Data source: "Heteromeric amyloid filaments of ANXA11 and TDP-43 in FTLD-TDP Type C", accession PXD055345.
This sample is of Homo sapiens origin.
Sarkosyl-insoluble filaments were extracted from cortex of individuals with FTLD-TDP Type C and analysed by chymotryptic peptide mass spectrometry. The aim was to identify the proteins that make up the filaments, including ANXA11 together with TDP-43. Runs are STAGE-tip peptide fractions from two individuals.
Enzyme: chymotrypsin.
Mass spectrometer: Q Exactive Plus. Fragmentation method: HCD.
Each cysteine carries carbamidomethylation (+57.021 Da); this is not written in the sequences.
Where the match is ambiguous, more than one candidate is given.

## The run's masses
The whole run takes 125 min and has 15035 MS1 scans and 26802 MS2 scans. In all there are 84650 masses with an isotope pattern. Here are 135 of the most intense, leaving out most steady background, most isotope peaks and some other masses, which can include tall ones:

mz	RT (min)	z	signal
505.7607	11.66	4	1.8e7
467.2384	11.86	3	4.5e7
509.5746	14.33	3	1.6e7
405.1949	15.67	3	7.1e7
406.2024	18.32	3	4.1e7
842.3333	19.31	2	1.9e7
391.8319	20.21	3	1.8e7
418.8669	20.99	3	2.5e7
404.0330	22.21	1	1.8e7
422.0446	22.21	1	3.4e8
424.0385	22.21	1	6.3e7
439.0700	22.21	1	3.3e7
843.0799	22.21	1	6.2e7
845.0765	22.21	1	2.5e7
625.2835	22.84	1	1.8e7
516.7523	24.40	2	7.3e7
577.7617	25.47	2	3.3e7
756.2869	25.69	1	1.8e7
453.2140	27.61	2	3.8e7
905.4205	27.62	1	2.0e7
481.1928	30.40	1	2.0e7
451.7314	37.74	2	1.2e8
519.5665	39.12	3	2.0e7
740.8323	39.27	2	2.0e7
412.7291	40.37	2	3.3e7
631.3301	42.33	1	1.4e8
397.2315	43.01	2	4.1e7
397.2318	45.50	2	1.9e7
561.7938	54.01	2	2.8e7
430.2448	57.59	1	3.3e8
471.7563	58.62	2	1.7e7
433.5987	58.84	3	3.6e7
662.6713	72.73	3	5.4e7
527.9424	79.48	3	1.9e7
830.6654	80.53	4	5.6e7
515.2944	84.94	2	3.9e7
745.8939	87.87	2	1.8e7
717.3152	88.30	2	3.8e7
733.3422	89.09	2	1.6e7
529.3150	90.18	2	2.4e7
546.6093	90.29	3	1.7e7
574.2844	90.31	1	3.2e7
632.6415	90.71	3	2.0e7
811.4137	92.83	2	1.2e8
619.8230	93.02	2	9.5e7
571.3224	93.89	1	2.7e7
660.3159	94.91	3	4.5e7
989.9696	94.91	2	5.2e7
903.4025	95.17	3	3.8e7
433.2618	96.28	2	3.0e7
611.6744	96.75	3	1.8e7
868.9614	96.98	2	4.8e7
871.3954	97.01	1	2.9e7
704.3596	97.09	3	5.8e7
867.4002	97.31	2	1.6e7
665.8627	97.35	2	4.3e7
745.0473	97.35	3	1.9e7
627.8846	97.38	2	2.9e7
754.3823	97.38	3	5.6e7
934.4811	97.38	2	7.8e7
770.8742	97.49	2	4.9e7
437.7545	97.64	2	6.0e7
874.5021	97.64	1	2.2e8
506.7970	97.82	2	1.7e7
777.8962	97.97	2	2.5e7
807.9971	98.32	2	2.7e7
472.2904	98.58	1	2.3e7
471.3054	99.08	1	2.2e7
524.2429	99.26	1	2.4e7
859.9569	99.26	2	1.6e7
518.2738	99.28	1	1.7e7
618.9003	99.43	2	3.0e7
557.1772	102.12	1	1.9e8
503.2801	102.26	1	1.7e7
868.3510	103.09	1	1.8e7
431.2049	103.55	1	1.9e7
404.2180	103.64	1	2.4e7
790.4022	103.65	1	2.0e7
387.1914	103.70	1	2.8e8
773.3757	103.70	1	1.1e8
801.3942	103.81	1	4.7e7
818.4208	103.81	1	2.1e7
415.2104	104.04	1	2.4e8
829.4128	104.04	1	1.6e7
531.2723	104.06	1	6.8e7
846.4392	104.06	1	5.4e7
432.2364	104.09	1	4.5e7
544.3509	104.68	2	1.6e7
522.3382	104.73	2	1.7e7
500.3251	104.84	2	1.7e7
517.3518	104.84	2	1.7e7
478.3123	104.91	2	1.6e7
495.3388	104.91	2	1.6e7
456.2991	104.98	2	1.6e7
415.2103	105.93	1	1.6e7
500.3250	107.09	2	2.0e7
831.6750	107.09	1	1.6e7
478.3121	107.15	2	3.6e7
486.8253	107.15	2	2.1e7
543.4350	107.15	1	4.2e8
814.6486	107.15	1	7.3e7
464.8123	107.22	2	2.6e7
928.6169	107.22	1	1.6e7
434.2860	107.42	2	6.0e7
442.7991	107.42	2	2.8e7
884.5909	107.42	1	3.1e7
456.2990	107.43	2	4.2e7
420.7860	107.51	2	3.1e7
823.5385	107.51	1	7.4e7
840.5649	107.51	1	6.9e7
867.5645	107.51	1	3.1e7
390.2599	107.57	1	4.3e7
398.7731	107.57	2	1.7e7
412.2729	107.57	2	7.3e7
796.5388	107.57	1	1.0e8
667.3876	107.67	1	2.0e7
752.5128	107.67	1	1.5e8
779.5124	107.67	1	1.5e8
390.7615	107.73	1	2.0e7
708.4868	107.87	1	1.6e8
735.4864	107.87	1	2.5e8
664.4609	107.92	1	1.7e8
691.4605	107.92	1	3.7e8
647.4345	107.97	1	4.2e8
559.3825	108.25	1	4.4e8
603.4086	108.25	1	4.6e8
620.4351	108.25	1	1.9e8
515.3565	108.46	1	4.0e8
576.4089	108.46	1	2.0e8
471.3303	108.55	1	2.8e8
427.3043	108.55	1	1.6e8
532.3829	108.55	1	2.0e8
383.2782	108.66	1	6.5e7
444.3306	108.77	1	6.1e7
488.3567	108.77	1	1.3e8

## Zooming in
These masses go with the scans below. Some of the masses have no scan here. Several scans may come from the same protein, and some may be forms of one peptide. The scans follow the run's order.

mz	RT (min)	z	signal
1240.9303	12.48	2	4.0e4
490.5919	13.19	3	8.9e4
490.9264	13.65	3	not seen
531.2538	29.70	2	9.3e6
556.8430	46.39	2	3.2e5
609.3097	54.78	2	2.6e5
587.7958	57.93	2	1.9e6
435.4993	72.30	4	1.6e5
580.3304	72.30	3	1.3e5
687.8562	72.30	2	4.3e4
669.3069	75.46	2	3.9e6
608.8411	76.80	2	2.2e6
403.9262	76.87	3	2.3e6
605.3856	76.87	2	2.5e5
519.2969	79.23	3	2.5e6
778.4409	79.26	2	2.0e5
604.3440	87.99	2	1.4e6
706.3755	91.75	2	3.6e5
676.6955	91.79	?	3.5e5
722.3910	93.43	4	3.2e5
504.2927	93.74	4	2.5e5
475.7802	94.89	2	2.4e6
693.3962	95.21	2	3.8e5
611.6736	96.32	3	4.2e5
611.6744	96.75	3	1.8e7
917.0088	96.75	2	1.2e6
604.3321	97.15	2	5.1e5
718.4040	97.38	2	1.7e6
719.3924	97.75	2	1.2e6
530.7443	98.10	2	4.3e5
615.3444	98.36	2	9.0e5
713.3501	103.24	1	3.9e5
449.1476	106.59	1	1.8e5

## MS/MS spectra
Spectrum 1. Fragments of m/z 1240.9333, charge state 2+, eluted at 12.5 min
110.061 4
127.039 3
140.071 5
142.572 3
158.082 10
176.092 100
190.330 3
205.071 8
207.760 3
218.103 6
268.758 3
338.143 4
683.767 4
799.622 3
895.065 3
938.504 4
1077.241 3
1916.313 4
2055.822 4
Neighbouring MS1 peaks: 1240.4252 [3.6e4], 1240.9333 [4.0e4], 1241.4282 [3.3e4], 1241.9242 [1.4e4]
Fragment matches: none
Call: no peptide assigned

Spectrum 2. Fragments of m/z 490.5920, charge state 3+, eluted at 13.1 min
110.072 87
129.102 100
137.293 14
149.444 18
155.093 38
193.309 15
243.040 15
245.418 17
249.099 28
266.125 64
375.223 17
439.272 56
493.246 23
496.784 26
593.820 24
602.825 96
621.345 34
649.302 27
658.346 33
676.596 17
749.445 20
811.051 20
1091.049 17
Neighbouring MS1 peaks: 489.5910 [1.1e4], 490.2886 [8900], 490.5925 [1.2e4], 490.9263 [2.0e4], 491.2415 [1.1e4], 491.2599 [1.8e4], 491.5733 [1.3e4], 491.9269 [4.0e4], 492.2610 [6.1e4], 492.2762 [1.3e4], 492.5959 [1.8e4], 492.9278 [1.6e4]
Fragment matches:
| m/z | ion |
|---|---|
| 110.072 | H immonium |
| 249.099 | b2-NH3 |
| 266.125 | b2 |
| 375.223 | y6 2+ |
| 439.272 | y7 2+ |
| 493.246 | y4 |
| 496.784 | y8 2+ |
| 593.820 | y10-H2O 2+ |
| 602.825 | y10 2+ |
| 621.345 | y5 |
| 658.346 | y11-NH3 2+ |
| 749.445 | y6 |
Call: HQPDDKKKNRGF (99%)
From: Heterogeneous nuclear ribonucleoprotein R (HNRNPR, O43390) (or a close relative)

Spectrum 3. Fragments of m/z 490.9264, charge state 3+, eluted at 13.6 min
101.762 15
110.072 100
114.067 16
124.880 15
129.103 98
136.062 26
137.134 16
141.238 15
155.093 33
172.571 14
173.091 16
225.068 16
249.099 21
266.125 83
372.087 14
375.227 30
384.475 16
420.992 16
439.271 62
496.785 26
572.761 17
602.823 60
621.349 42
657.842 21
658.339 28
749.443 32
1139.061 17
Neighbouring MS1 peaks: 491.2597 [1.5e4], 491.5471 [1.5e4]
Fragment matches:
| m/z | ion |
|---|---|
| 110.072 | H immonium |
| 249.099 | b2-NH3 |
| 266.125 | b2 |
| 375.227 | y6 2+ |
| 439.271 | y7 2+ |
| 496.785 | y8 2+ |
| 602.823 | y10 2+ |
| 621.349 | y5 |
| 657.842 | y11-H2O 2+ |
| 658.339 | y11-NH3 2+ |
| 749.443 | y6 |
Call: HQPDDKKKNRGF with an M+1 precursor (90%)
From: Heterogeneous nuclear ribonucleoprotein R (HNRNPR, O43390) (or a close relative)

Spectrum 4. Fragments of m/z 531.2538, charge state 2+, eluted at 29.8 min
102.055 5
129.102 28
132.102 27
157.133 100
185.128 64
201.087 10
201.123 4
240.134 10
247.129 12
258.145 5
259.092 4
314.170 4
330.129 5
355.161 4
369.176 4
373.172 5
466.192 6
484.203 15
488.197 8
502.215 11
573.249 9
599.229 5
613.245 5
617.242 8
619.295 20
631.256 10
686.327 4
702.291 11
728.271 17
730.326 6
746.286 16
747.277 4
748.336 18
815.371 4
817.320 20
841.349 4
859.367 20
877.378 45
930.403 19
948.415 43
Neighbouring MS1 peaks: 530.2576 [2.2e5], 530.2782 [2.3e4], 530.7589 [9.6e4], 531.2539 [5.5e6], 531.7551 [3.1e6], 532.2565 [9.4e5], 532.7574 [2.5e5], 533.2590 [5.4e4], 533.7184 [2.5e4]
Fragment matches:
| m/z | ion |
|---|---|
| 102.055 | E immonium |
| 132.102 | y1 |
| 157.133 | a2 |
| 185.128 | b2 |
| 201.087 | internal-AE |
| 240.134 | internal-EK-H2O |
| 247.129 | y2 |
| 258.145 | internal-EK |
| 259.092 | internal-EE |
| 314.170 | b3 |
| 330.129 | internal-AEE |
| 355.161 | internal-EKD-H2O |
| 373.172 | internal-EKD |
| 488.197 | internal-KDED |
| 502.215 | internal-EEKD |
| 619.295 | y5 |
| 730.326 | y6-H2O |
| 748.336 | y6 |
| 815.371 | b7 |
| 859.367 | y7-H2O |
| 877.378 | y7 |
| 930.403 | b8 |
| 948.415 | y8 |
Call: LAEEKDEDL (99%)
From: V-type proton ATPase subunit D (ATP6V1D, Q9Y5K8)

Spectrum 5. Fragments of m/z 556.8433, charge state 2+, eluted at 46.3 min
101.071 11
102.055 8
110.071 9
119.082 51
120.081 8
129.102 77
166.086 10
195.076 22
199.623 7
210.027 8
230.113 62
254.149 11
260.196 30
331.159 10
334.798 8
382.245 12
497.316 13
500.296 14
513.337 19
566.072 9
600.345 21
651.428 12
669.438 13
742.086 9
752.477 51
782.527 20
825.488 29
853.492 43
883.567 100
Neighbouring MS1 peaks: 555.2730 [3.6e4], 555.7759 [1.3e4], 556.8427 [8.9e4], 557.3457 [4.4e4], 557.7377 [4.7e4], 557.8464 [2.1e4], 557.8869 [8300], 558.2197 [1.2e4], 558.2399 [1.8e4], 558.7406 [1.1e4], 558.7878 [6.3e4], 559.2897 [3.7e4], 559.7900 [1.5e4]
Fragment matches:
| m/z | ion |
|---|---|
| 101.071 | Q immonium |
| 230.113 | b2 |
| 254.149 | internal-PGV |
| 260.196 | y2 |
| 331.159 | b3 |
| 382.245 | internal-PGVK |
| 497.316 | y9-H2O 2+ |
| 513.337 | y5 |
| 600.345 | b5 |
| 669.438 | y6 |
| 782.527 | y7 |
| 825.488 | a8 |
| 853.492 | b8 |
| 883.567 | y8 |
Call: TQTLRPGVKL (99%)
From: Non-selective voltage-gated ion channel VDAC3 (VDAC3, Q9Y277) (or a close relative)

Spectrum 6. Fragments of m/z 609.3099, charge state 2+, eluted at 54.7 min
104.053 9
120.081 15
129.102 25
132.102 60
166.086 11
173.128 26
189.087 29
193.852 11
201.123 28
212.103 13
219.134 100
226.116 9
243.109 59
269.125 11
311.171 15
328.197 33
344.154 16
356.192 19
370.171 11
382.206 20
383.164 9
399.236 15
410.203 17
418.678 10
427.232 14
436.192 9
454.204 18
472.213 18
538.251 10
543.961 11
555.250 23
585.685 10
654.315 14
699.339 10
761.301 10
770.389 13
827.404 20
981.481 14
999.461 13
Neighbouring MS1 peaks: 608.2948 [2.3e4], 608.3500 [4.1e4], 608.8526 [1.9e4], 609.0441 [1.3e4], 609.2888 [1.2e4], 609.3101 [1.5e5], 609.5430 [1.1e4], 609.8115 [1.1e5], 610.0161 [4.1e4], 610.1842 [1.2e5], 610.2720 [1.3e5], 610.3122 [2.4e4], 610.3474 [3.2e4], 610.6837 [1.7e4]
Fragment matches:
| m/z | ion |
|---|---|
| 132.102 | y1 |
| 189.087 | internal-TS |
| 201.123 | y2-H2O |
| 219.134 | y2 |
| 243.109 | b3 |
| 328.197 | a4 |
| 356.192 | b4 |
| 399.236 | a5 |
| 410.203 | b5-NH3 |
| 427.232 | b5 |
| 699.339 | b9 |
| 770.389 | b10 |
| 827.404 | b11 |
| 981.481 | b13-H2O |
Call: AGNLASGGAAGATSL (99%)
From: ADP/ATP translocase 1 (SLC25A4, P12235) (or a close relative)

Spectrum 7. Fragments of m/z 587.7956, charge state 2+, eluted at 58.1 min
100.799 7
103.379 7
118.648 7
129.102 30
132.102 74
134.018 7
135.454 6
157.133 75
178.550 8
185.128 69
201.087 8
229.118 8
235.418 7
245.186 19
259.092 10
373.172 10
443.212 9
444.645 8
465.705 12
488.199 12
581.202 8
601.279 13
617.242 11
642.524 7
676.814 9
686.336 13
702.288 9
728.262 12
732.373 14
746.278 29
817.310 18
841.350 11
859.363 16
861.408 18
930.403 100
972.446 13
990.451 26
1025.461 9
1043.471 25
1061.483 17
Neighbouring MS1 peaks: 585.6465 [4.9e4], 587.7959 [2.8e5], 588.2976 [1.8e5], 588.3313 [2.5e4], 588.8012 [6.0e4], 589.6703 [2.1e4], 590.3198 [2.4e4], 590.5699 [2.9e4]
Compared with scan 4, this peptide measures about 113.08 Da heavier. Recurring here: that scan's b2, b8 and y1. Shifted by that mass: that scan's y5 to 732.373 (y6 here), y6 to 861.408 (y7 here), y7 to 990.451 (y8 here), y8 to 1061.483 (y9 here).
Fragment matches:
| m/z | ion |
|---|---|
| 132.102 | y1 |
| 157.133 | a2 |
| 185.128 | b2 |
| 201.087 | internal-AE |
| 229.118 | internal-DL |
| 245.186 | y2 |
| 259.092 | internal-EE |
| 373.172 | internal-EKD |
| 443.212 | b4 |
| 465.705 | b8 2+ |
| 488.199 | internal-KDED |
| 686.336 | b6 |
| 732.373 | y6 |
| 861.408 | y7 |
| 930.403 | b8 |
| 972.446 | y8-H2O |
| 990.451 | y8 |
| 1025.461 | b9-H2O |
| 1043.471 | b9 |
| 1061.483 | y9 |
Call: LAEEKDEDLL (99%)
From: V-type proton ATPase subunit D (ATP6V1D, Q9Y5K8)

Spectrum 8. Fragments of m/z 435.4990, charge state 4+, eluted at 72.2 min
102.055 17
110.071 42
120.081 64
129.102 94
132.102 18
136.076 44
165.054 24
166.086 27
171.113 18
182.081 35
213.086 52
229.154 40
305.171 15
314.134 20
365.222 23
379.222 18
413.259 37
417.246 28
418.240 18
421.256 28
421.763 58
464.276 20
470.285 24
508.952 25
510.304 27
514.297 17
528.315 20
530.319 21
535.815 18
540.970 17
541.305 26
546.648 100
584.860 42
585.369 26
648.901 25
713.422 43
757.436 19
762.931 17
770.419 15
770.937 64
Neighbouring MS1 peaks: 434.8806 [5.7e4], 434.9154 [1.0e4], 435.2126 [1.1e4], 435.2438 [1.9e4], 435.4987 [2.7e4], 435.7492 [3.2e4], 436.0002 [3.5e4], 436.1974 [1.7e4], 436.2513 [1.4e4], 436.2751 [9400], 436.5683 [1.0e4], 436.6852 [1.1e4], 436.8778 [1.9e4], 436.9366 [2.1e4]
Fragment matches:
| m/z | ion |
|---|---|
| 102.055 | E immonium |
| 132.102 | y1 |
| 171.113 | a2 |
| 314.134 | b3 |
| 417.246 | y3 |
| 514.297 | y12 3+ |
| 528.315 | y8 2+ |
| 530.319 | y4 |
| 541.305 | b9 2+ |
| 546.648 | y13 3+ |
| 584.860 | y9 2+ |
| 648.901 | y10 2+ |
| 713.422 | y11 2+ |
| 770.937 | y12 2+ |
Call: TPDEKLRLQQLREL (99%)
From: NADH dehydrogenase [ubiquinone] 1 beta subcomplex subunit 6 (NDUFB6, O95139)

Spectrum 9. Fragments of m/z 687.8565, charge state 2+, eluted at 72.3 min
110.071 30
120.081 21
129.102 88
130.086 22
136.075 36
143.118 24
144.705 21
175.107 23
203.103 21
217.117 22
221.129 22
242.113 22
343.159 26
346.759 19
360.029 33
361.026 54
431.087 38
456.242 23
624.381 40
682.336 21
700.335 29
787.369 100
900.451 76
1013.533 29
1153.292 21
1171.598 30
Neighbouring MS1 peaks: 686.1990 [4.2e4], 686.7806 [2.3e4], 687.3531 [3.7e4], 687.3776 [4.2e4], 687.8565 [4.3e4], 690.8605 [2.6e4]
Fragment matches:
| m/z | ion |
|---|---|
| 120.081 | F immonium |
| 136.075 | Y immonium |
| 175.107 | a2 |
| 203.103 | b2 |
| 242.113 | b3-H2O |
| 343.159 | b4-H2O |
| 456.242 | b5-H2O |
| 700.335 | y5 |
| 787.369 | y6 |
| 900.451 | y7 |
| 1013.533 | y8 |
| 1171.598 | y10 |
Call: TTGTIISSQRFY with an M+1 precursor (90%)
From: Epoxide hydrolase 1 (EPHX1, P07099)

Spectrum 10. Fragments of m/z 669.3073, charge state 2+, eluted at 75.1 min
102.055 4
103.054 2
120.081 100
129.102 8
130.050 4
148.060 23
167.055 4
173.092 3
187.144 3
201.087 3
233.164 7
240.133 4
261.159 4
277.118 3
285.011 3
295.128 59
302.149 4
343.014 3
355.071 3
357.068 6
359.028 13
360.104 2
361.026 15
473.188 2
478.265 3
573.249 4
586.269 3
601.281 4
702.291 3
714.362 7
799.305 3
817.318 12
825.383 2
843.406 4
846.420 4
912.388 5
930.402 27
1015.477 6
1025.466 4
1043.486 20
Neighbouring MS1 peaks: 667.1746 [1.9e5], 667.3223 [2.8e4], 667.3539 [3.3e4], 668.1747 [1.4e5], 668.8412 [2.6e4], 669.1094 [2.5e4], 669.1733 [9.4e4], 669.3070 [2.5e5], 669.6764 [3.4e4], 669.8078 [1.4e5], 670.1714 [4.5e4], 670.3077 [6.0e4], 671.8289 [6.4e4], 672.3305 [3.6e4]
Fragment matches:
| m/z | ion |
|---|---|
| 102.055 | E immonium |
| 120.081 | F immonium |
| 130.050 | y1-H2O |
| 148.060 | y1 |
| 173.092 | a2 |
| 201.087 | b2 |
| 233.164 | internal-LF-CO |
| 261.159 | internal-LF |
| 277.118 | y2-H2O |
| 295.128 | y2 |
| 360.104 | internal-DED |
| 473.188 | internal-DEDL |
| 573.249 | b5 |
| 702.291 | b6 |
| 799.305 | b7-H2O |
| 817.318 | b7 |
| 912.388 | b8-H2O |
| 930.402 | b8 |
| 1025.466 | b9-H2O |
| 1043.486 | b9 |
Call: AEEKDEDLLFE (99%)
From: V-type proton ATPase subunit D (ATP6V1D, Q9Y5K8)

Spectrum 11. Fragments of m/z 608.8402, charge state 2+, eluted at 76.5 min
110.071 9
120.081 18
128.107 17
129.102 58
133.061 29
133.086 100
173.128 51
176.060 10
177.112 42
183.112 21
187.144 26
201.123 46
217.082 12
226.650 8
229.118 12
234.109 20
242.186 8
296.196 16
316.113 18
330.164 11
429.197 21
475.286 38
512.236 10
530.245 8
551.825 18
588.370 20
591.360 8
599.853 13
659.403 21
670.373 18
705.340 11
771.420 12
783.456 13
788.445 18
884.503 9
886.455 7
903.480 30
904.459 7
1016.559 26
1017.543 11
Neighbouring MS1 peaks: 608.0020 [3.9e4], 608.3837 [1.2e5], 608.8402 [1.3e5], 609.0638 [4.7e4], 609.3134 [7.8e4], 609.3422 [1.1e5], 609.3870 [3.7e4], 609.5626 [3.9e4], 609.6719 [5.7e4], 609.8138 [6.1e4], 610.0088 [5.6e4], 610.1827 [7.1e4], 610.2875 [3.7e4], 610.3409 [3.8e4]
Fragment matches:
| m/z | ion |
|---|---|
| 133.061 | y1 |
| 173.128 | a2 |
| 183.112 | b2-H2O |
| 201.123 | b2 |
| 217.082 | y2-NH3 |
| 229.118 | internal-LD |
| 234.109 | y2 |
| 242.186 | internal-IK |
| 296.196 | b3-H2O |
| 316.113 | internal-DEA |
| 330.164 | y3-NH3 |
| 429.197 | internal-LDEA |
| 475.286 | y4 |
| 588.370 | y5 |
| 659.403 | y6 |
| 771.420 | y7-NH3 |
| 788.445 | y7 |
| 886.455 | y8-NH3 |
| 903.480 | y8 |
| 1016.559 | y9 |
Call: VTLDEAIKITN (99%)
From: V-type proton ATPase subunit D (ATP6V1D, Q9Y5K8)

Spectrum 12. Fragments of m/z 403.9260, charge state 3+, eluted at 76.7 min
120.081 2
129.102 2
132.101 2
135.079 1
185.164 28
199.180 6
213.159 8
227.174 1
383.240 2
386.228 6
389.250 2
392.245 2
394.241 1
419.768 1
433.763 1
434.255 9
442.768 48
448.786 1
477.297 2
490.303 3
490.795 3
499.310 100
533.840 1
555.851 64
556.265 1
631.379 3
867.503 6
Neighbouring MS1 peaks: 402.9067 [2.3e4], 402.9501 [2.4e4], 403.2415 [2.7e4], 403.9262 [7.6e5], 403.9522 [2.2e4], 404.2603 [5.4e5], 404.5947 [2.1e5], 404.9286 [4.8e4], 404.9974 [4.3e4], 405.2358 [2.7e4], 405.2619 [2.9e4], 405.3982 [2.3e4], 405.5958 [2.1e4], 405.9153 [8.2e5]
Fragment matches:
| m/z | ion |
|---|---|
| 132.101 | y1 |
| 185.164 | a2 |
| 199.180 | internal-II-CO |
| 213.159 | b2 |
| 227.174 | internal-II |
| 389.250 | y3 |
| 394.241 | y6 2+ |
| 433.763 | y7-H2O 2+ |
| 434.255 | y7-NH3 2+ |
| 442.768 | y7 2+ |
| 490.303 | y8-H2O 2+ |
| 490.795 | y8-NH3 2+ |
| 499.310 | y8 2+ |
| 555.851 | y9 2+ |
| 631.379 | y5 |
| 867.503 | y7-NH3 |
Call: VIIPRIERTL (99%)
From: V-type proton ATPase subunit D (ATP6V1D, Q9Y5K8)

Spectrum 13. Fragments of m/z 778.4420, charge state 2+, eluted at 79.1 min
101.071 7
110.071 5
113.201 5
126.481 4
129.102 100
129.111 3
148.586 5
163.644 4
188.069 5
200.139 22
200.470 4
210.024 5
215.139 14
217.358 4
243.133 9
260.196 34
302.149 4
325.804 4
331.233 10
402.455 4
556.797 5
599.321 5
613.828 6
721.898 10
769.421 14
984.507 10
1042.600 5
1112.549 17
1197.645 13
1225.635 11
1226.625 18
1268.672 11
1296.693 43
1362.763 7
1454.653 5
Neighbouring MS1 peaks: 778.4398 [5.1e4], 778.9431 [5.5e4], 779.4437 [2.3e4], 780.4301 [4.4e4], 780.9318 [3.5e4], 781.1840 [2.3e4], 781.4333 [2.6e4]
Fragment matches:
| m/z | ion |
|---|---|
| 101.071 | Q immonium |
| 215.139 | a2 |
| 243.133 | b2 |
| 260.196 | y2 |
| 331.233 | y3 |
| 556.797 | b11 2+ |
| 984.507 | b10 |
| 1042.600 | y10 |
| 1112.549 | b11 |
| 1225.635 | b12 |
| 1296.693 | b13 |
Call: ELTGLARGGEQLAKL (90%)
From: V-type proton ATPase subunit D (ATP6V1D, Q9Y5K8)

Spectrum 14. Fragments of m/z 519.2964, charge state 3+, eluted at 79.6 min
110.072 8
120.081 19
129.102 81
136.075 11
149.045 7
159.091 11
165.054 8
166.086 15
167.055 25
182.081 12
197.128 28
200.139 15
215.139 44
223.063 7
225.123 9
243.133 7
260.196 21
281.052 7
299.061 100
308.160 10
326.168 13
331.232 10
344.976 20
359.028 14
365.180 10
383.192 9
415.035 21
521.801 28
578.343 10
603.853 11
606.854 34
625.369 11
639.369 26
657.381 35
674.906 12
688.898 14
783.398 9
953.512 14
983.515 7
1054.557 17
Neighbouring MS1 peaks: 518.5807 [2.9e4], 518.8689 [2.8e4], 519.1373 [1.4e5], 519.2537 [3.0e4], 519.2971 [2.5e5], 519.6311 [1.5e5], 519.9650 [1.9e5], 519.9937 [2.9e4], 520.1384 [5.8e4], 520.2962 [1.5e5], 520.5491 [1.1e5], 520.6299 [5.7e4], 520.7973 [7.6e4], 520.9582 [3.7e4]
The same neutral mass as scan 13, at another charge and at about the same time. Shared peaks include scan 13's b2, y2 and y3.
Fragment matches:
| m/z | ion |
|---|---|
| 215.139 | a2 |
| 225.123 | b2-H2O |
| 243.133 | b2 |
| 260.196 | y2 |
| 326.168 | b3-H2O |
| 331.232 | y3 |
| 383.192 | b4-H2O |
| 521.801 | y10 2+ |
| 578.343 | y11 2+ |
| 606.854 | y12 2+ |
| 657.381 | y13 2+ |
Call: ELTGLARGGEQLAKL (90%)
From: V-type proton ATPase subunit D (ATP6V1D, Q9Y5K8)

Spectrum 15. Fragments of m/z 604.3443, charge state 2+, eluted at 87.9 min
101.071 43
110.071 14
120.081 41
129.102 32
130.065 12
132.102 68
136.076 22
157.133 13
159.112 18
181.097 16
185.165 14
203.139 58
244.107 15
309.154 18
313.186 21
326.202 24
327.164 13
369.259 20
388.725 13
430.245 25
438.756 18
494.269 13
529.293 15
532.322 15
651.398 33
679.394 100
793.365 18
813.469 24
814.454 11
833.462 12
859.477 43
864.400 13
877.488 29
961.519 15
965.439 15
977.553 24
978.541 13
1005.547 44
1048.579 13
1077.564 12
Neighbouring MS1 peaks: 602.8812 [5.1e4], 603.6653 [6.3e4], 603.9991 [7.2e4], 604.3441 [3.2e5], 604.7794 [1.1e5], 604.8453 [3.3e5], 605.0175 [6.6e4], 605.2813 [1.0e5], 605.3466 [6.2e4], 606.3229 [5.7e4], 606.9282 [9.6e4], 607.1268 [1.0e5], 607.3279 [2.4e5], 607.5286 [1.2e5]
Fragment matches:
| m/z | ion |
|---|---|
| 101.071 | Q immonium |
| 120.081 | F immonium |
| 132.102 | y1 |
| 136.076 | Y immonium |
| 185.165 | a2 |
| 203.139 | y2 |
| 309.154 | internal-PTQ-H2O |
| 313.186 | y3-H2O |
| 327.164 | internal-PTQ |
| 369.259 | b3 |
| 388.725 | b6 2+ |
| 430.245 | b7-H2O 2+ |
| 494.269 | b8-H2O 2+ |
| 529.293 | y5 |
| 532.322 | b4 |
| 651.398 | a5 |
| 679.394 | b5 |
| 859.477 | b7-H2O |
| 877.488 | b7 |
| 977.553 | a8 |
| 1005.547 | b8 |
Call: VIRYFPTQAL (99%)
From: ADP/ATP translocase 1 (SLC25A4, P12235) (or a close relative)

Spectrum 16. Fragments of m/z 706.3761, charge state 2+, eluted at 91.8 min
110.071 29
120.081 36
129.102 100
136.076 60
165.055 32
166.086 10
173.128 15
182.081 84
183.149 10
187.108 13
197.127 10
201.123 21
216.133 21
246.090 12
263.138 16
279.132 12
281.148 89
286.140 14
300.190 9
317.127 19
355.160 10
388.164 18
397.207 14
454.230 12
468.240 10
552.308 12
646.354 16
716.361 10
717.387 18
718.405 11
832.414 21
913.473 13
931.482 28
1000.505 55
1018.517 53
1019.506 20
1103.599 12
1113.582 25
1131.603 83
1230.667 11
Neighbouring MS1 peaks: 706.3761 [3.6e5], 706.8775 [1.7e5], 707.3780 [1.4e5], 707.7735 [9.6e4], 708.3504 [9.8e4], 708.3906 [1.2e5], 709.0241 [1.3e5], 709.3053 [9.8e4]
Fragment matches:
| m/z | ion |
|---|---|
| 136.076 | Y immonium |
| 173.128 | internal-SI-CO |
| 182.081 | y1 |
| 187.108 | internal-VS |
| 201.123 | internal-SI |
| 216.133 | b2 |
| 263.138 | y2-H2O |
| 281.148 | y2 |
| 286.140 | internal-ADV |
| 300.190 | internal-VSI |
| 397.207 | internal-PIAD |
| 646.354 | b6 |
| 717.387 | b7 |
| 832.414 | b8 |
| 913.473 | b9-H2O |
| 931.482 | b9 |
| 1000.505 | b10-H2O |
| 1018.517 | b10 |
| 1103.599 | a11 |
| 1113.582 | b11-H2O |
| 1131.603 | b11 |
| 1230.667 | b12 |
Call: SKYGPIADVSIVY (99%)
From: Transformer-2 protein homolog beta (TRA2B, P62995)

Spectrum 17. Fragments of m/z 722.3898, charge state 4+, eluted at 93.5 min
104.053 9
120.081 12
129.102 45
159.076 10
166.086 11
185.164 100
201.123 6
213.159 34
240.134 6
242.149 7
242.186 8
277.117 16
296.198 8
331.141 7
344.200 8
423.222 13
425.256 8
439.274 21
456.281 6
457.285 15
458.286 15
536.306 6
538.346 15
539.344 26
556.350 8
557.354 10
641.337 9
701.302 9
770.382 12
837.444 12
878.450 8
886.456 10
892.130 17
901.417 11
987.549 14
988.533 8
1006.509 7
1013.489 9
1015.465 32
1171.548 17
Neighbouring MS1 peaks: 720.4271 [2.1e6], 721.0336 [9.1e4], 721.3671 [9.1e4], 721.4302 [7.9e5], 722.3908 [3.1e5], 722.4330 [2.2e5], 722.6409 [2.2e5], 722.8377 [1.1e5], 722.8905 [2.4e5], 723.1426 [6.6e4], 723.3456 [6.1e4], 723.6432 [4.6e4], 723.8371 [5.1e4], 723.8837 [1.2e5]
Fragment matches:
| m/z | ion |
|---|---|
| 120.081 | F immonium |
| 159.076 | internal-TG |
| 166.086 | y1 |
| 185.164 | a2 |
| 201.123 | internal-VT |
| 213.159 | b2 |
| 242.149 | internal-IQ |
| 242.186 | internal-KL |
| 277.117 | y2-H2O |
| 296.198 | b3-H2O |
| 423.222 | y3 |
| 536.306 | y4 |
| 878.450 | y7 |
| 892.130 | y24 3+ |
| 987.549 | y17 2+ |
| 1006.509 | y8 |
Call: IVTGEEQGVPKEKLTGTIQNDILKEF (90%)
From: Methylmalonyl-CoA mutase, mitochondrial (MMUT, P22033)

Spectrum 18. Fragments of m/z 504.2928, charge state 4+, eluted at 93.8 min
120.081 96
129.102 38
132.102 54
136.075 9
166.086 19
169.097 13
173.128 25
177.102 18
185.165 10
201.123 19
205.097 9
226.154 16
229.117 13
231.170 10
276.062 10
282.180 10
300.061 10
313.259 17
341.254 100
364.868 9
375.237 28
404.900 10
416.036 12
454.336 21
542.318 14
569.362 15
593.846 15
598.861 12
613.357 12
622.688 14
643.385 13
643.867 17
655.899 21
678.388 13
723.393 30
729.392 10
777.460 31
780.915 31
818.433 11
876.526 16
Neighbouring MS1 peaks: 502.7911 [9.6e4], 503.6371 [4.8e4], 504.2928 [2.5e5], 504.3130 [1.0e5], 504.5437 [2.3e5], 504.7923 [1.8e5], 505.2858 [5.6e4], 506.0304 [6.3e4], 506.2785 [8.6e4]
Fragment matches:
| m/z | ion |
|---|---|
| 120.081 | F immonium |
| 132.102 | y1 |
| 177.102 | internal-GF-CO |
| 201.123 | internal-ID-CO |
| 205.097 | internal-GF |
| 226.154 | internal-PK |
| 229.117 | internal-ID |
| 276.062 | internal-DC |
| 313.259 | a3 |
| 341.254 | b3 |
| 454.336 | b4 |
| 542.318 | b9 2+ |
| 569.362 | b5 |
| 593.846 | y10 2+ |
| 598.861 | b10 2+ |
| 643.385 | y11 2+ |
| 723.393 | y12 2+ |
| 729.392 | b6 |
| 780.915 | y13 2+ |
| 818.433 | y7 |
Call: K[+42.0470]GIIDCVVRIPKEQGFL (35%)
From: ADP/ATP translocase 1 (SLC25A4, P12235), if the peptide is right

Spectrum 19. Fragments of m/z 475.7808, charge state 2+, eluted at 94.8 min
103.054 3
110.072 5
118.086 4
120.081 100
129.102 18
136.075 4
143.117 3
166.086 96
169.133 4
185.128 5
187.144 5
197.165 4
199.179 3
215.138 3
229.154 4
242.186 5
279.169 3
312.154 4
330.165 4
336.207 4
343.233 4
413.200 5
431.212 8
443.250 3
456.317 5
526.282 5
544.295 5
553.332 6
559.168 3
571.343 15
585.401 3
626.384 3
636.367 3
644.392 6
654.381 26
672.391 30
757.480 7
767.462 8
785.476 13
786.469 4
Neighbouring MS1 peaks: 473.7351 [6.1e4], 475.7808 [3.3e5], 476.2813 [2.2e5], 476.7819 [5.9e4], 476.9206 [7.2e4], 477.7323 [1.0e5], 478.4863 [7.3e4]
Fragment matches:
| m/z | ion |
|---|---|
| 120.081 | F immonium |
| 166.086 | y1 |
| 187.144 | internal-LT-CO |
| 215.138 | internal-LT |
| 242.186 | b2 |
| 279.169 | y2 |
| 312.154 | internal-TLD-H2O |
| 330.165 | internal-TLD |
| 343.233 | b3 |
| 431.212 | internal-TLDT |
| 443.250 | internal-LTLD |
| 456.317 | b4 |
| 553.332 | b5-H2O |
| 571.343 | b5 |
| 644.392 | a6 |
| 654.381 | b6-H2O |
| 672.391 | b6 |
| 757.480 | a7 |
| 767.462 | b7-H2O |
| 785.476 | b7 |
Call: KLTLDTIF (99%)
From: Non-selective voltage-gated ion channel VDAC3 (VDAC3, Q9Y277)

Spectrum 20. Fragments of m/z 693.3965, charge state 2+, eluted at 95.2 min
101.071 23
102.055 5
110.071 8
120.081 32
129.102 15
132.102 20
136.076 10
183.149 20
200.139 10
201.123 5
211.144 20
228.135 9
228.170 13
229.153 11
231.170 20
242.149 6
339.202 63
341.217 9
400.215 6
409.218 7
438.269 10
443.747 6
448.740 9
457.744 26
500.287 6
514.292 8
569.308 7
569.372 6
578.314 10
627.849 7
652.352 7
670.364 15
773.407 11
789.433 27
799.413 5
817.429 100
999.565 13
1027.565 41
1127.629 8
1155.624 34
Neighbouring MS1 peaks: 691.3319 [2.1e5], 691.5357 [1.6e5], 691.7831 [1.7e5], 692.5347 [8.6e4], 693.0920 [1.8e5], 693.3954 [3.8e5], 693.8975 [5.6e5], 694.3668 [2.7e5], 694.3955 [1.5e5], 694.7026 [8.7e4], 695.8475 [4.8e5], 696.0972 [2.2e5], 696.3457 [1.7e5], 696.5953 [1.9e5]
Fragment matches:
| m/z | ion |
|---|---|
| 101.071 | Q immonium |
| 120.081 | F immonium |
| 129.102 | a2 |
| 132.102 | y1 |
| 183.149 | internal-PL-CO |
| 200.139 | internal-QV-CO |
| 211.144 | internal-PL |
| 228.135 | internal-QV |
| 231.170 | y2 |
| 242.149 | internal-LQ |
| 339.202 | internal-PLQ |
| 341.217 | y3-H2O |
| 400.215 | b8-H2O 2+ |
| 409.218 | b8 2+ |
| 438.269 | internal-PLQV |
| 448.740 | b9-H2O 2+ |
| 457.744 | b9 2+ |
| 514.292 | b10 2+ |
| 569.308 | b6 |
| 578.314 | b11 2+ |
| 627.849 | b12 2+ |
| 652.352 | b7-H2O |
| 670.364 | b7 |
| 789.433 | a8 |
| 799.413 | b8-H2O |
| 817.429 | b8 |
| 999.565 | a10 |
| 1027.565 | b10 |
| 1127.629 | a11 |
| 1155.624 | b11 |
Call: VGNRAATFPLQVL (99%)
From: Pyridoxal kinase (PDXK, O00764)

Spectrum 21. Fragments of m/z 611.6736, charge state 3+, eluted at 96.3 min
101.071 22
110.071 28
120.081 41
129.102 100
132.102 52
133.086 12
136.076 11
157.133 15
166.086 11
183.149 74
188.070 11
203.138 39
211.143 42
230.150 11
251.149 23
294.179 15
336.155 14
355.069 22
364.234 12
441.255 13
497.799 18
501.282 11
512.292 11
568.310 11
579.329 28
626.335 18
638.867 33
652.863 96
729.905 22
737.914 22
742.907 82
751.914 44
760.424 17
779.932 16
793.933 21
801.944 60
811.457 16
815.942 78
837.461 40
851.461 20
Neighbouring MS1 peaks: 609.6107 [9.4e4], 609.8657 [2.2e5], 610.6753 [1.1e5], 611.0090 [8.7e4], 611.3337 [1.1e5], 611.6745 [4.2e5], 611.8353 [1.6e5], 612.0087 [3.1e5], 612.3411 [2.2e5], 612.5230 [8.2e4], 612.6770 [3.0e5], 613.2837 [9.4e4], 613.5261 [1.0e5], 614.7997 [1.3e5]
Fragment matches:
| m/z | ion |
|---|---|
| 101.071 | Q immonium |
| 120.081 | F immonium |
| 132.102 | y1 |
| 136.076 | Y immonium |
| 203.138 | y2 |
| 441.255 | b4 |
| 497.799 | b9 2+ |
| 512.292 | b5 |
| 579.329 | b10 2+ |
| 626.335 | b6 |
| 652.863 | b11 2+ |
| 742.907 | b13-H2O 2+ |
| 751.914 | b13 2+ |
| 815.942 | b14 2+ |
| 851.461 | b15 2+ |
Call: RGNLANVIRYFPTQAL (99%)
From: ADP/ATP translocase 1 (SLC25A4, P12235) (or a close relative)

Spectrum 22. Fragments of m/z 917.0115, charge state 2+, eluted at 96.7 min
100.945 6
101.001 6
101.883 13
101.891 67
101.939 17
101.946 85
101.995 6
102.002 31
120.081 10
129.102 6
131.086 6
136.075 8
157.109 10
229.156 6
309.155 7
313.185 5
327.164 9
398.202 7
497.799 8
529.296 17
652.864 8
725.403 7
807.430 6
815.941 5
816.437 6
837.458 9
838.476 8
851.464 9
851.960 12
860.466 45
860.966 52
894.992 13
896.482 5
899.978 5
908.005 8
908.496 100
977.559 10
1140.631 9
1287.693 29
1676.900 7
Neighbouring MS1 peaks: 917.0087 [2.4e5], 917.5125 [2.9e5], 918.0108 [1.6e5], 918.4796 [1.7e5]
The same neutral mass as scan 21, in a different charge state and at about the same time. The peaks in common include scan 21's b9 2+, b11 2+, b14 2+ and b15 2+.
Fragment matches:
| m/z | ion |
|---|---|
| 120.081 | F immonium |
| 136.075 | Y immonium |
| 309.155 | internal-PTQ-H2O |
| 313.185 | y3-H2O |
| 327.164 | internal-PTQ |
| 398.202 | internal-PTQA |
| 497.799 | b9 2+ |
| 529.296 | y5 |
| 652.864 | b11 2+ |
| 725.403 | b7 |
| 807.430 | b14-NH3 2+ |
| 815.941 | b14 2+ |
| 816.437 | b14 2+ isotope |
| 838.476 | b8 |
| 851.464 | b15 2+ |
| 851.960 | b15 2+ isotope |
| 908.005 | prec-H2O 2+ |
| 908.496 | prec-NH3 2+ |
| 977.559 | b9-NH3 |
| 1140.631 | b10-NH3 |
| 1287.693 | b11-NH3 |
| 1676.900 | y15 |
Call: RGNLANVIRYFPTQAL (90%)
From: ADP/ATP translocase 1 (SLC25A4, P12235) (or a close relative)

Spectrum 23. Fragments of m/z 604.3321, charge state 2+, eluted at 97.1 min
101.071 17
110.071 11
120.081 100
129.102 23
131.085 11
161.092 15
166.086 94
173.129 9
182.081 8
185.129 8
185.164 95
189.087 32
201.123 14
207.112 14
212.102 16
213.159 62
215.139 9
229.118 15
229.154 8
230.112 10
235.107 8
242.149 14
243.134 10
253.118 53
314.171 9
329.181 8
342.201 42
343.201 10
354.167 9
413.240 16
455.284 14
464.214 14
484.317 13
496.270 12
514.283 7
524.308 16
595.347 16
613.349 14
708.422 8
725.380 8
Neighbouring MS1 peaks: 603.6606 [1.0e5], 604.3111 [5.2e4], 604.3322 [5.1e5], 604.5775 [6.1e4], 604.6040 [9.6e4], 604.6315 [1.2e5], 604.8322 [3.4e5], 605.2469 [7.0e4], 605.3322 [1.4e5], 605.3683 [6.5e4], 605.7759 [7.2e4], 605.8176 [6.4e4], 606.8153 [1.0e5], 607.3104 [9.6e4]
Fragment matches:
| m/z | ion |
|---|---|
| 101.071 | Q immonium |
| 120.081 | F immonium |
| 161.092 | internal-TS-CO |
| 166.086 | y1 |
| 173.129 | internal-SL-CO |
| 185.129 | internal-LA |
| 185.164 | a2 |
| 189.087 | internal-TS |
| 201.123 | internal-SL |
| 212.102 | internal-QT-H2O |
| 213.159 | b2 |
| 215.139 | internal-EL-CO |
| 229.118 | internal-VE |
| 230.112 | internal-QT |
| 235.107 | y2-H2O |
| 242.149 | internal-LQ |
| 243.134 | internal-EL |
| 253.118 | y2 |
| 314.171 | internal-ELA |
| 329.181 | internal-SLQ |
| 342.201 | b3 |
| 354.167 | y3 |
| 413.240 | internal-VELA |
| 455.284 | b4 |
| 464.214 | y4-H2O |
| 595.347 | b6-H2O |
| 613.349 | b6 |
| 708.422 | b7-H2O |
Call: LVELASLQTSF (99%)
From: V-type proton ATPase subunit D (ATP6V1D, Q9Y5K8)

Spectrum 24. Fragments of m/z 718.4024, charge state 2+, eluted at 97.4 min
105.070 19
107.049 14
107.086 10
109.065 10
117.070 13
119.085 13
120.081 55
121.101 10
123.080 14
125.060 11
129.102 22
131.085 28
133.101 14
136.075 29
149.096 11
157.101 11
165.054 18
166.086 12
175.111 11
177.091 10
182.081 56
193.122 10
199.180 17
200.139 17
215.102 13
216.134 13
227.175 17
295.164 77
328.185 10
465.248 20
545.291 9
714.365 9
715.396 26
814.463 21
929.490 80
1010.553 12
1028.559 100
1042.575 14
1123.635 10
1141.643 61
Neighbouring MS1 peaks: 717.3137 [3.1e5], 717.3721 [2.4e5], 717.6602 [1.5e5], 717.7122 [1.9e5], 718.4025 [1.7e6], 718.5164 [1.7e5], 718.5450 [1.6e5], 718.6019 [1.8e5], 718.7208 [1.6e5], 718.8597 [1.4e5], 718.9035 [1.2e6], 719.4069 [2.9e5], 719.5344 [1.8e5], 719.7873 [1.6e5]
Fragment matches:
| m/z | ion |
|---|---|
| 136.075 | Y immonium |
| 182.081 | y1 |
| 199.180 | internal-IL-CO |
| 215.102 | internal-VD |
| 216.134 | b2 |
| 227.175 | internal-IL |
| 295.164 | y2 |
| 328.185 | internal-LVD |
| 465.248 | b9 2+ |
| 545.291 | b5 |
| 715.396 | b7 |
| 814.463 | b8 |
| 929.490 | b9 |
| 1010.553 | b10-H2O |
| 1028.559 | b10 |
| 1123.635 | b11-H2O |
| 1141.643 | b11 |
Call: SKVTEGLVDVILY (99%)
From: Heterogeneous nuclear ribonucleoprotein R (HNRNPR, O43390)

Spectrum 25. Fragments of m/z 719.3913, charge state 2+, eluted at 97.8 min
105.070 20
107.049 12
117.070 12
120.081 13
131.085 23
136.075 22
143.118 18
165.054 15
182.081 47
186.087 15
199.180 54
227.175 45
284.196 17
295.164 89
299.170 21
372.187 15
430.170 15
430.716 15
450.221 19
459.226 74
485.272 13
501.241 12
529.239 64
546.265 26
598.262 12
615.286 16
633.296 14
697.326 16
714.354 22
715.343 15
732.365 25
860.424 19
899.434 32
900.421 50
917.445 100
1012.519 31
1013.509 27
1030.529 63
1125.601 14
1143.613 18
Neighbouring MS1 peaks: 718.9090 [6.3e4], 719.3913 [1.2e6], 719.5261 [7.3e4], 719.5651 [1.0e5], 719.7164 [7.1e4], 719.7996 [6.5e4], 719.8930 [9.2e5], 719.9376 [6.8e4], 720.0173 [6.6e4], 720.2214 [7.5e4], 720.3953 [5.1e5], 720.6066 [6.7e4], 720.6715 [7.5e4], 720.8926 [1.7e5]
Fragment matches:
| m/z | ion |
|---|---|
| 120.081 | F immonium |
| 136.075 | Y immonium |
| 182.081 | y1 |
| 186.087 | b2 |
| 199.180 | internal-II-CO |
| 227.175 | internal-II |
| 284.196 | internal-GII |
| 295.164 | y2 |
| 299.170 | internal-QGI |
| 372.187 | internal-SVQG |
| 430.170 | b4-NH3 |
| 529.239 | b5-NH3 |
| 546.265 | b5 |
| 615.286 | b6-H2O |
| 633.296 | b6 |
| 714.354 | b7-H2O |
| 715.343 | b7-NH3 |
| 732.365 | b7 |
| 860.424 | b8 |
| 899.434 | b9-H2O |
| 900.421 | b9-NH3 |
| 917.445 | b9 |
| 1012.519 | b10-H2O |
| 1013.509 | b10-NH3 |
| 1030.529 | b10 |
| 1125.601 | b11-H2O |
| 1143.613 | b11 |
Call: QGFNVSVQGIIIY (99%)
From: ADP/ATP translocase 1 (SLC25A4, P12235) (or a close relative)

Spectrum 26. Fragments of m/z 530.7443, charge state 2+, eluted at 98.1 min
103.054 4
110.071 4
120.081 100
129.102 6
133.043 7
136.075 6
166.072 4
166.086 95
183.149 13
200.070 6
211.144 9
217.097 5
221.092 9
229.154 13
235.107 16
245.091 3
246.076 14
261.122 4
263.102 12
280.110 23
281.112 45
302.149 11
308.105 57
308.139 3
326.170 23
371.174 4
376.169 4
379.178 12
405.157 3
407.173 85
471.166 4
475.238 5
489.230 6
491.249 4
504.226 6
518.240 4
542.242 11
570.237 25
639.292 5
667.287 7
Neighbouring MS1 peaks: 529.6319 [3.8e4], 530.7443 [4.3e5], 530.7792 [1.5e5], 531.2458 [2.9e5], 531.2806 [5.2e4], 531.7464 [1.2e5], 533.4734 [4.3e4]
Fragment matches:
| m/z | ion |
|---|---|
| 120.081 | F immonium |
| 133.043 | a1 |
| 136.075 | Y immonium |
| 166.086 | y1 |
| 183.149 | internal-PL-CO |
| 211.144 | internal-PL |
| 261.122 | internal-YP |
| 263.102 | y2-H2O |
| 280.110 | a2 |
| 281.112 | y2 |
| 308.105 | b2 |
| 326.170 | internal-PLD |
| 379.178 | a3 |
| 407.173 | b3 |
| 489.230 | internal-YPLD |
| 491.249 | y4 |
| 542.242 | a4 |
| 570.237 | b4 |
| 639.292 | a5 |
| 667.287 | b5 |
Call: CFVYPLDF (99%)
From: ADP/ATP translocase 1 (SLC25A4, P12235) (or a close relative)

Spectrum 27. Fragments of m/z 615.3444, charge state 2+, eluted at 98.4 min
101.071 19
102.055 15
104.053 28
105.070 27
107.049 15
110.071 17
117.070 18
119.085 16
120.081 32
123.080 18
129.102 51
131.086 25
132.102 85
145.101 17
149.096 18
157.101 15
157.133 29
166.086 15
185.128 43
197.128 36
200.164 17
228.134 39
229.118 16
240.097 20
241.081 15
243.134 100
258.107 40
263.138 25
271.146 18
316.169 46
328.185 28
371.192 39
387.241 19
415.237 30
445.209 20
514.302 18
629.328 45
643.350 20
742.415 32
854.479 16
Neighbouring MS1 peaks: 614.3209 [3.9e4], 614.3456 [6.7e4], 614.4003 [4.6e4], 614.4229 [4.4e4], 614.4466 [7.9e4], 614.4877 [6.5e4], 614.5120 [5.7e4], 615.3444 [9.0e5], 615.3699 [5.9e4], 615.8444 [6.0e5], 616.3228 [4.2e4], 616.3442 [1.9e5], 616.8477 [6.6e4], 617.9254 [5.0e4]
Fragment matches:
| m/z | ion |
|---|---|
| 101.071 | Q immonium |
| 102.055 | E immonium |
| 104.053 | M immonium |
| 132.102 | y1 |
| 157.133 | a2 |
| 185.128 | b2 |
| 228.134 | internal-VQ |
| 229.118 | internal-DI |
| 240.097 | internal-QE-H2O |
| 243.134 | y2-H2O |
| 258.107 | internal-QE |
| 316.169 | b3 |
| 328.185 | internal-VDI |
| 371.192 | y3-H2O |
| 387.241 | a4 |
| 415.237 | b4 |
| 445.209 | internal-MVVD |
| 514.302 | b5 |
| 629.328 | b6 |
| 742.415 | b7 |
Call: LAMVVDIVQEL (99%)
From: Pyridoxal kinase (PDXK, O00764)

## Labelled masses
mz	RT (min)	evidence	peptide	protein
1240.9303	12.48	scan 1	not assigned	-
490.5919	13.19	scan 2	HQPDDKKKNRGF	HNRNPR (or a close relative)
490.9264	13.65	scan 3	HQPDDKKKNRGF with an M+1 precursor	HNRNPR (or a close relative)
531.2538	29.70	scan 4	LAEEKDEDL	ATP6V1D
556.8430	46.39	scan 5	TQTLRPGVKL	VDAC3 (or a close relative)
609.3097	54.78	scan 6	AGNLASGGAAGATSL	SLC25A4 (or a close relative)
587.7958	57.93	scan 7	LAEEKDEDLL	ATP6V1D
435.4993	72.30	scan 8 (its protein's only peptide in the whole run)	TPDEKLRLQQLREL	NDUFB6 (rests on one peptide)
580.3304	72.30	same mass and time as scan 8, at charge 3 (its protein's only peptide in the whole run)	TPDEKLRLQQLREL	NDUFB6 (rests on one peptide)
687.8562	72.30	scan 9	TTGTIISSQRFY with an M+1 precursor	EPHX1
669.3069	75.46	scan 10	AEEKDEDLLFE	ATP6V1D
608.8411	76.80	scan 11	VTLDEAIKITN	ATP6V1D
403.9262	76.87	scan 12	VIIPRIERTL	ATP6V1D
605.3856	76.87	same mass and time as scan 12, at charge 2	VIIPRIERTL	ATP6V1D
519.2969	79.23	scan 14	ELTGLARGGEQLAKL	ATP6V1D
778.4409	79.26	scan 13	ELTGLARGGEQLAKL	ATP6V1D
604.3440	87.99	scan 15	VIRYFPTQAL	SLC25A4 (or a close relative)
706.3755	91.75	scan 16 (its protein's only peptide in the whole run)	SKYGPIADVSIVY	TRA2B (rests on one peptide)
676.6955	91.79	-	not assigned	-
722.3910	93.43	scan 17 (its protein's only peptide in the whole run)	IVTGEEQGVPKEKLTGTIQNDILKEF	MMUT (rests on one peptide)
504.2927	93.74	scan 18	K[+42.0470]GIIDCVVRIPKEQGFL (only a guess)	SLC25A4, if the peptide is right
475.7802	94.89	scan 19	KLTLDTIF	VDAC3
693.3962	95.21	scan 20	VGNRAATFPLQVL	PDXK
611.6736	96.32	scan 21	RGNLANVIRYFPTQAL	SLC25A4 (or a close relative)
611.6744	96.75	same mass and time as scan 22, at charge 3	RGNLANVIRYFPTQAL	SLC25A4 (or a close relative)
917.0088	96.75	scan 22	RGNLANVIRYFPTQAL	SLC25A4 (or a close relative)
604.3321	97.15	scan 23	LVELASLQTSF	ATP6V1D
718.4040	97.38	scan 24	SKVTEGLVDVILY	HNRNPR
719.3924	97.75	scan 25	QGFNVSVQGIIIY	SLC25A4 (or a close relative)
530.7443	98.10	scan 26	CFVYPLDF	SLC25A4 (or a close relative)
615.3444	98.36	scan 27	LAMVVDIVQEL	PDXK
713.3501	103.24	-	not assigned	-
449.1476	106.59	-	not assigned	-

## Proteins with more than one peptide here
- Scans 2, 3 and 24: 2 peptides of Heterogeneous nuclear ribonucleoprotein R (HNRNPR, O43390). These scans cover residues 267-291 of its 633 residues. 1 of the peptides could also come from a close relative.
- Scans 4, 7, 10, 11, 12, 13, 14 and 23: 7 peptides of V-type proton ATPase subunit D (ATP6V1D, Q9Y5K8). These scans cover residues 120-134, 145-166, 175-184 and 236-247 of its 247 residues.
- Scans 5 and 19: 2 peptides of Non-selective voltage-gated ion channel VDAC3 (VDAC3, Q9Y277). These scans cover residues 96-103 and 248-257 of its 283 residues. 1 of the peptides could also come from a close relative.
- Scans 6, 15, 21, 22, 25 and 26: 5 peptides of ADP/ATP translocase 1 (SLC25A4, P12235). These scans cover residues 72-87, 114-136 and 175-187 of its 298 residues. Each could also come from a close relative. Scan 18 may belong here too.
- Scans 20 and 27: 2 peptides of Pyridoxal kinase (PDXK, O00764). These scans cover residues 19-31 and 91-101 of its 312 residues.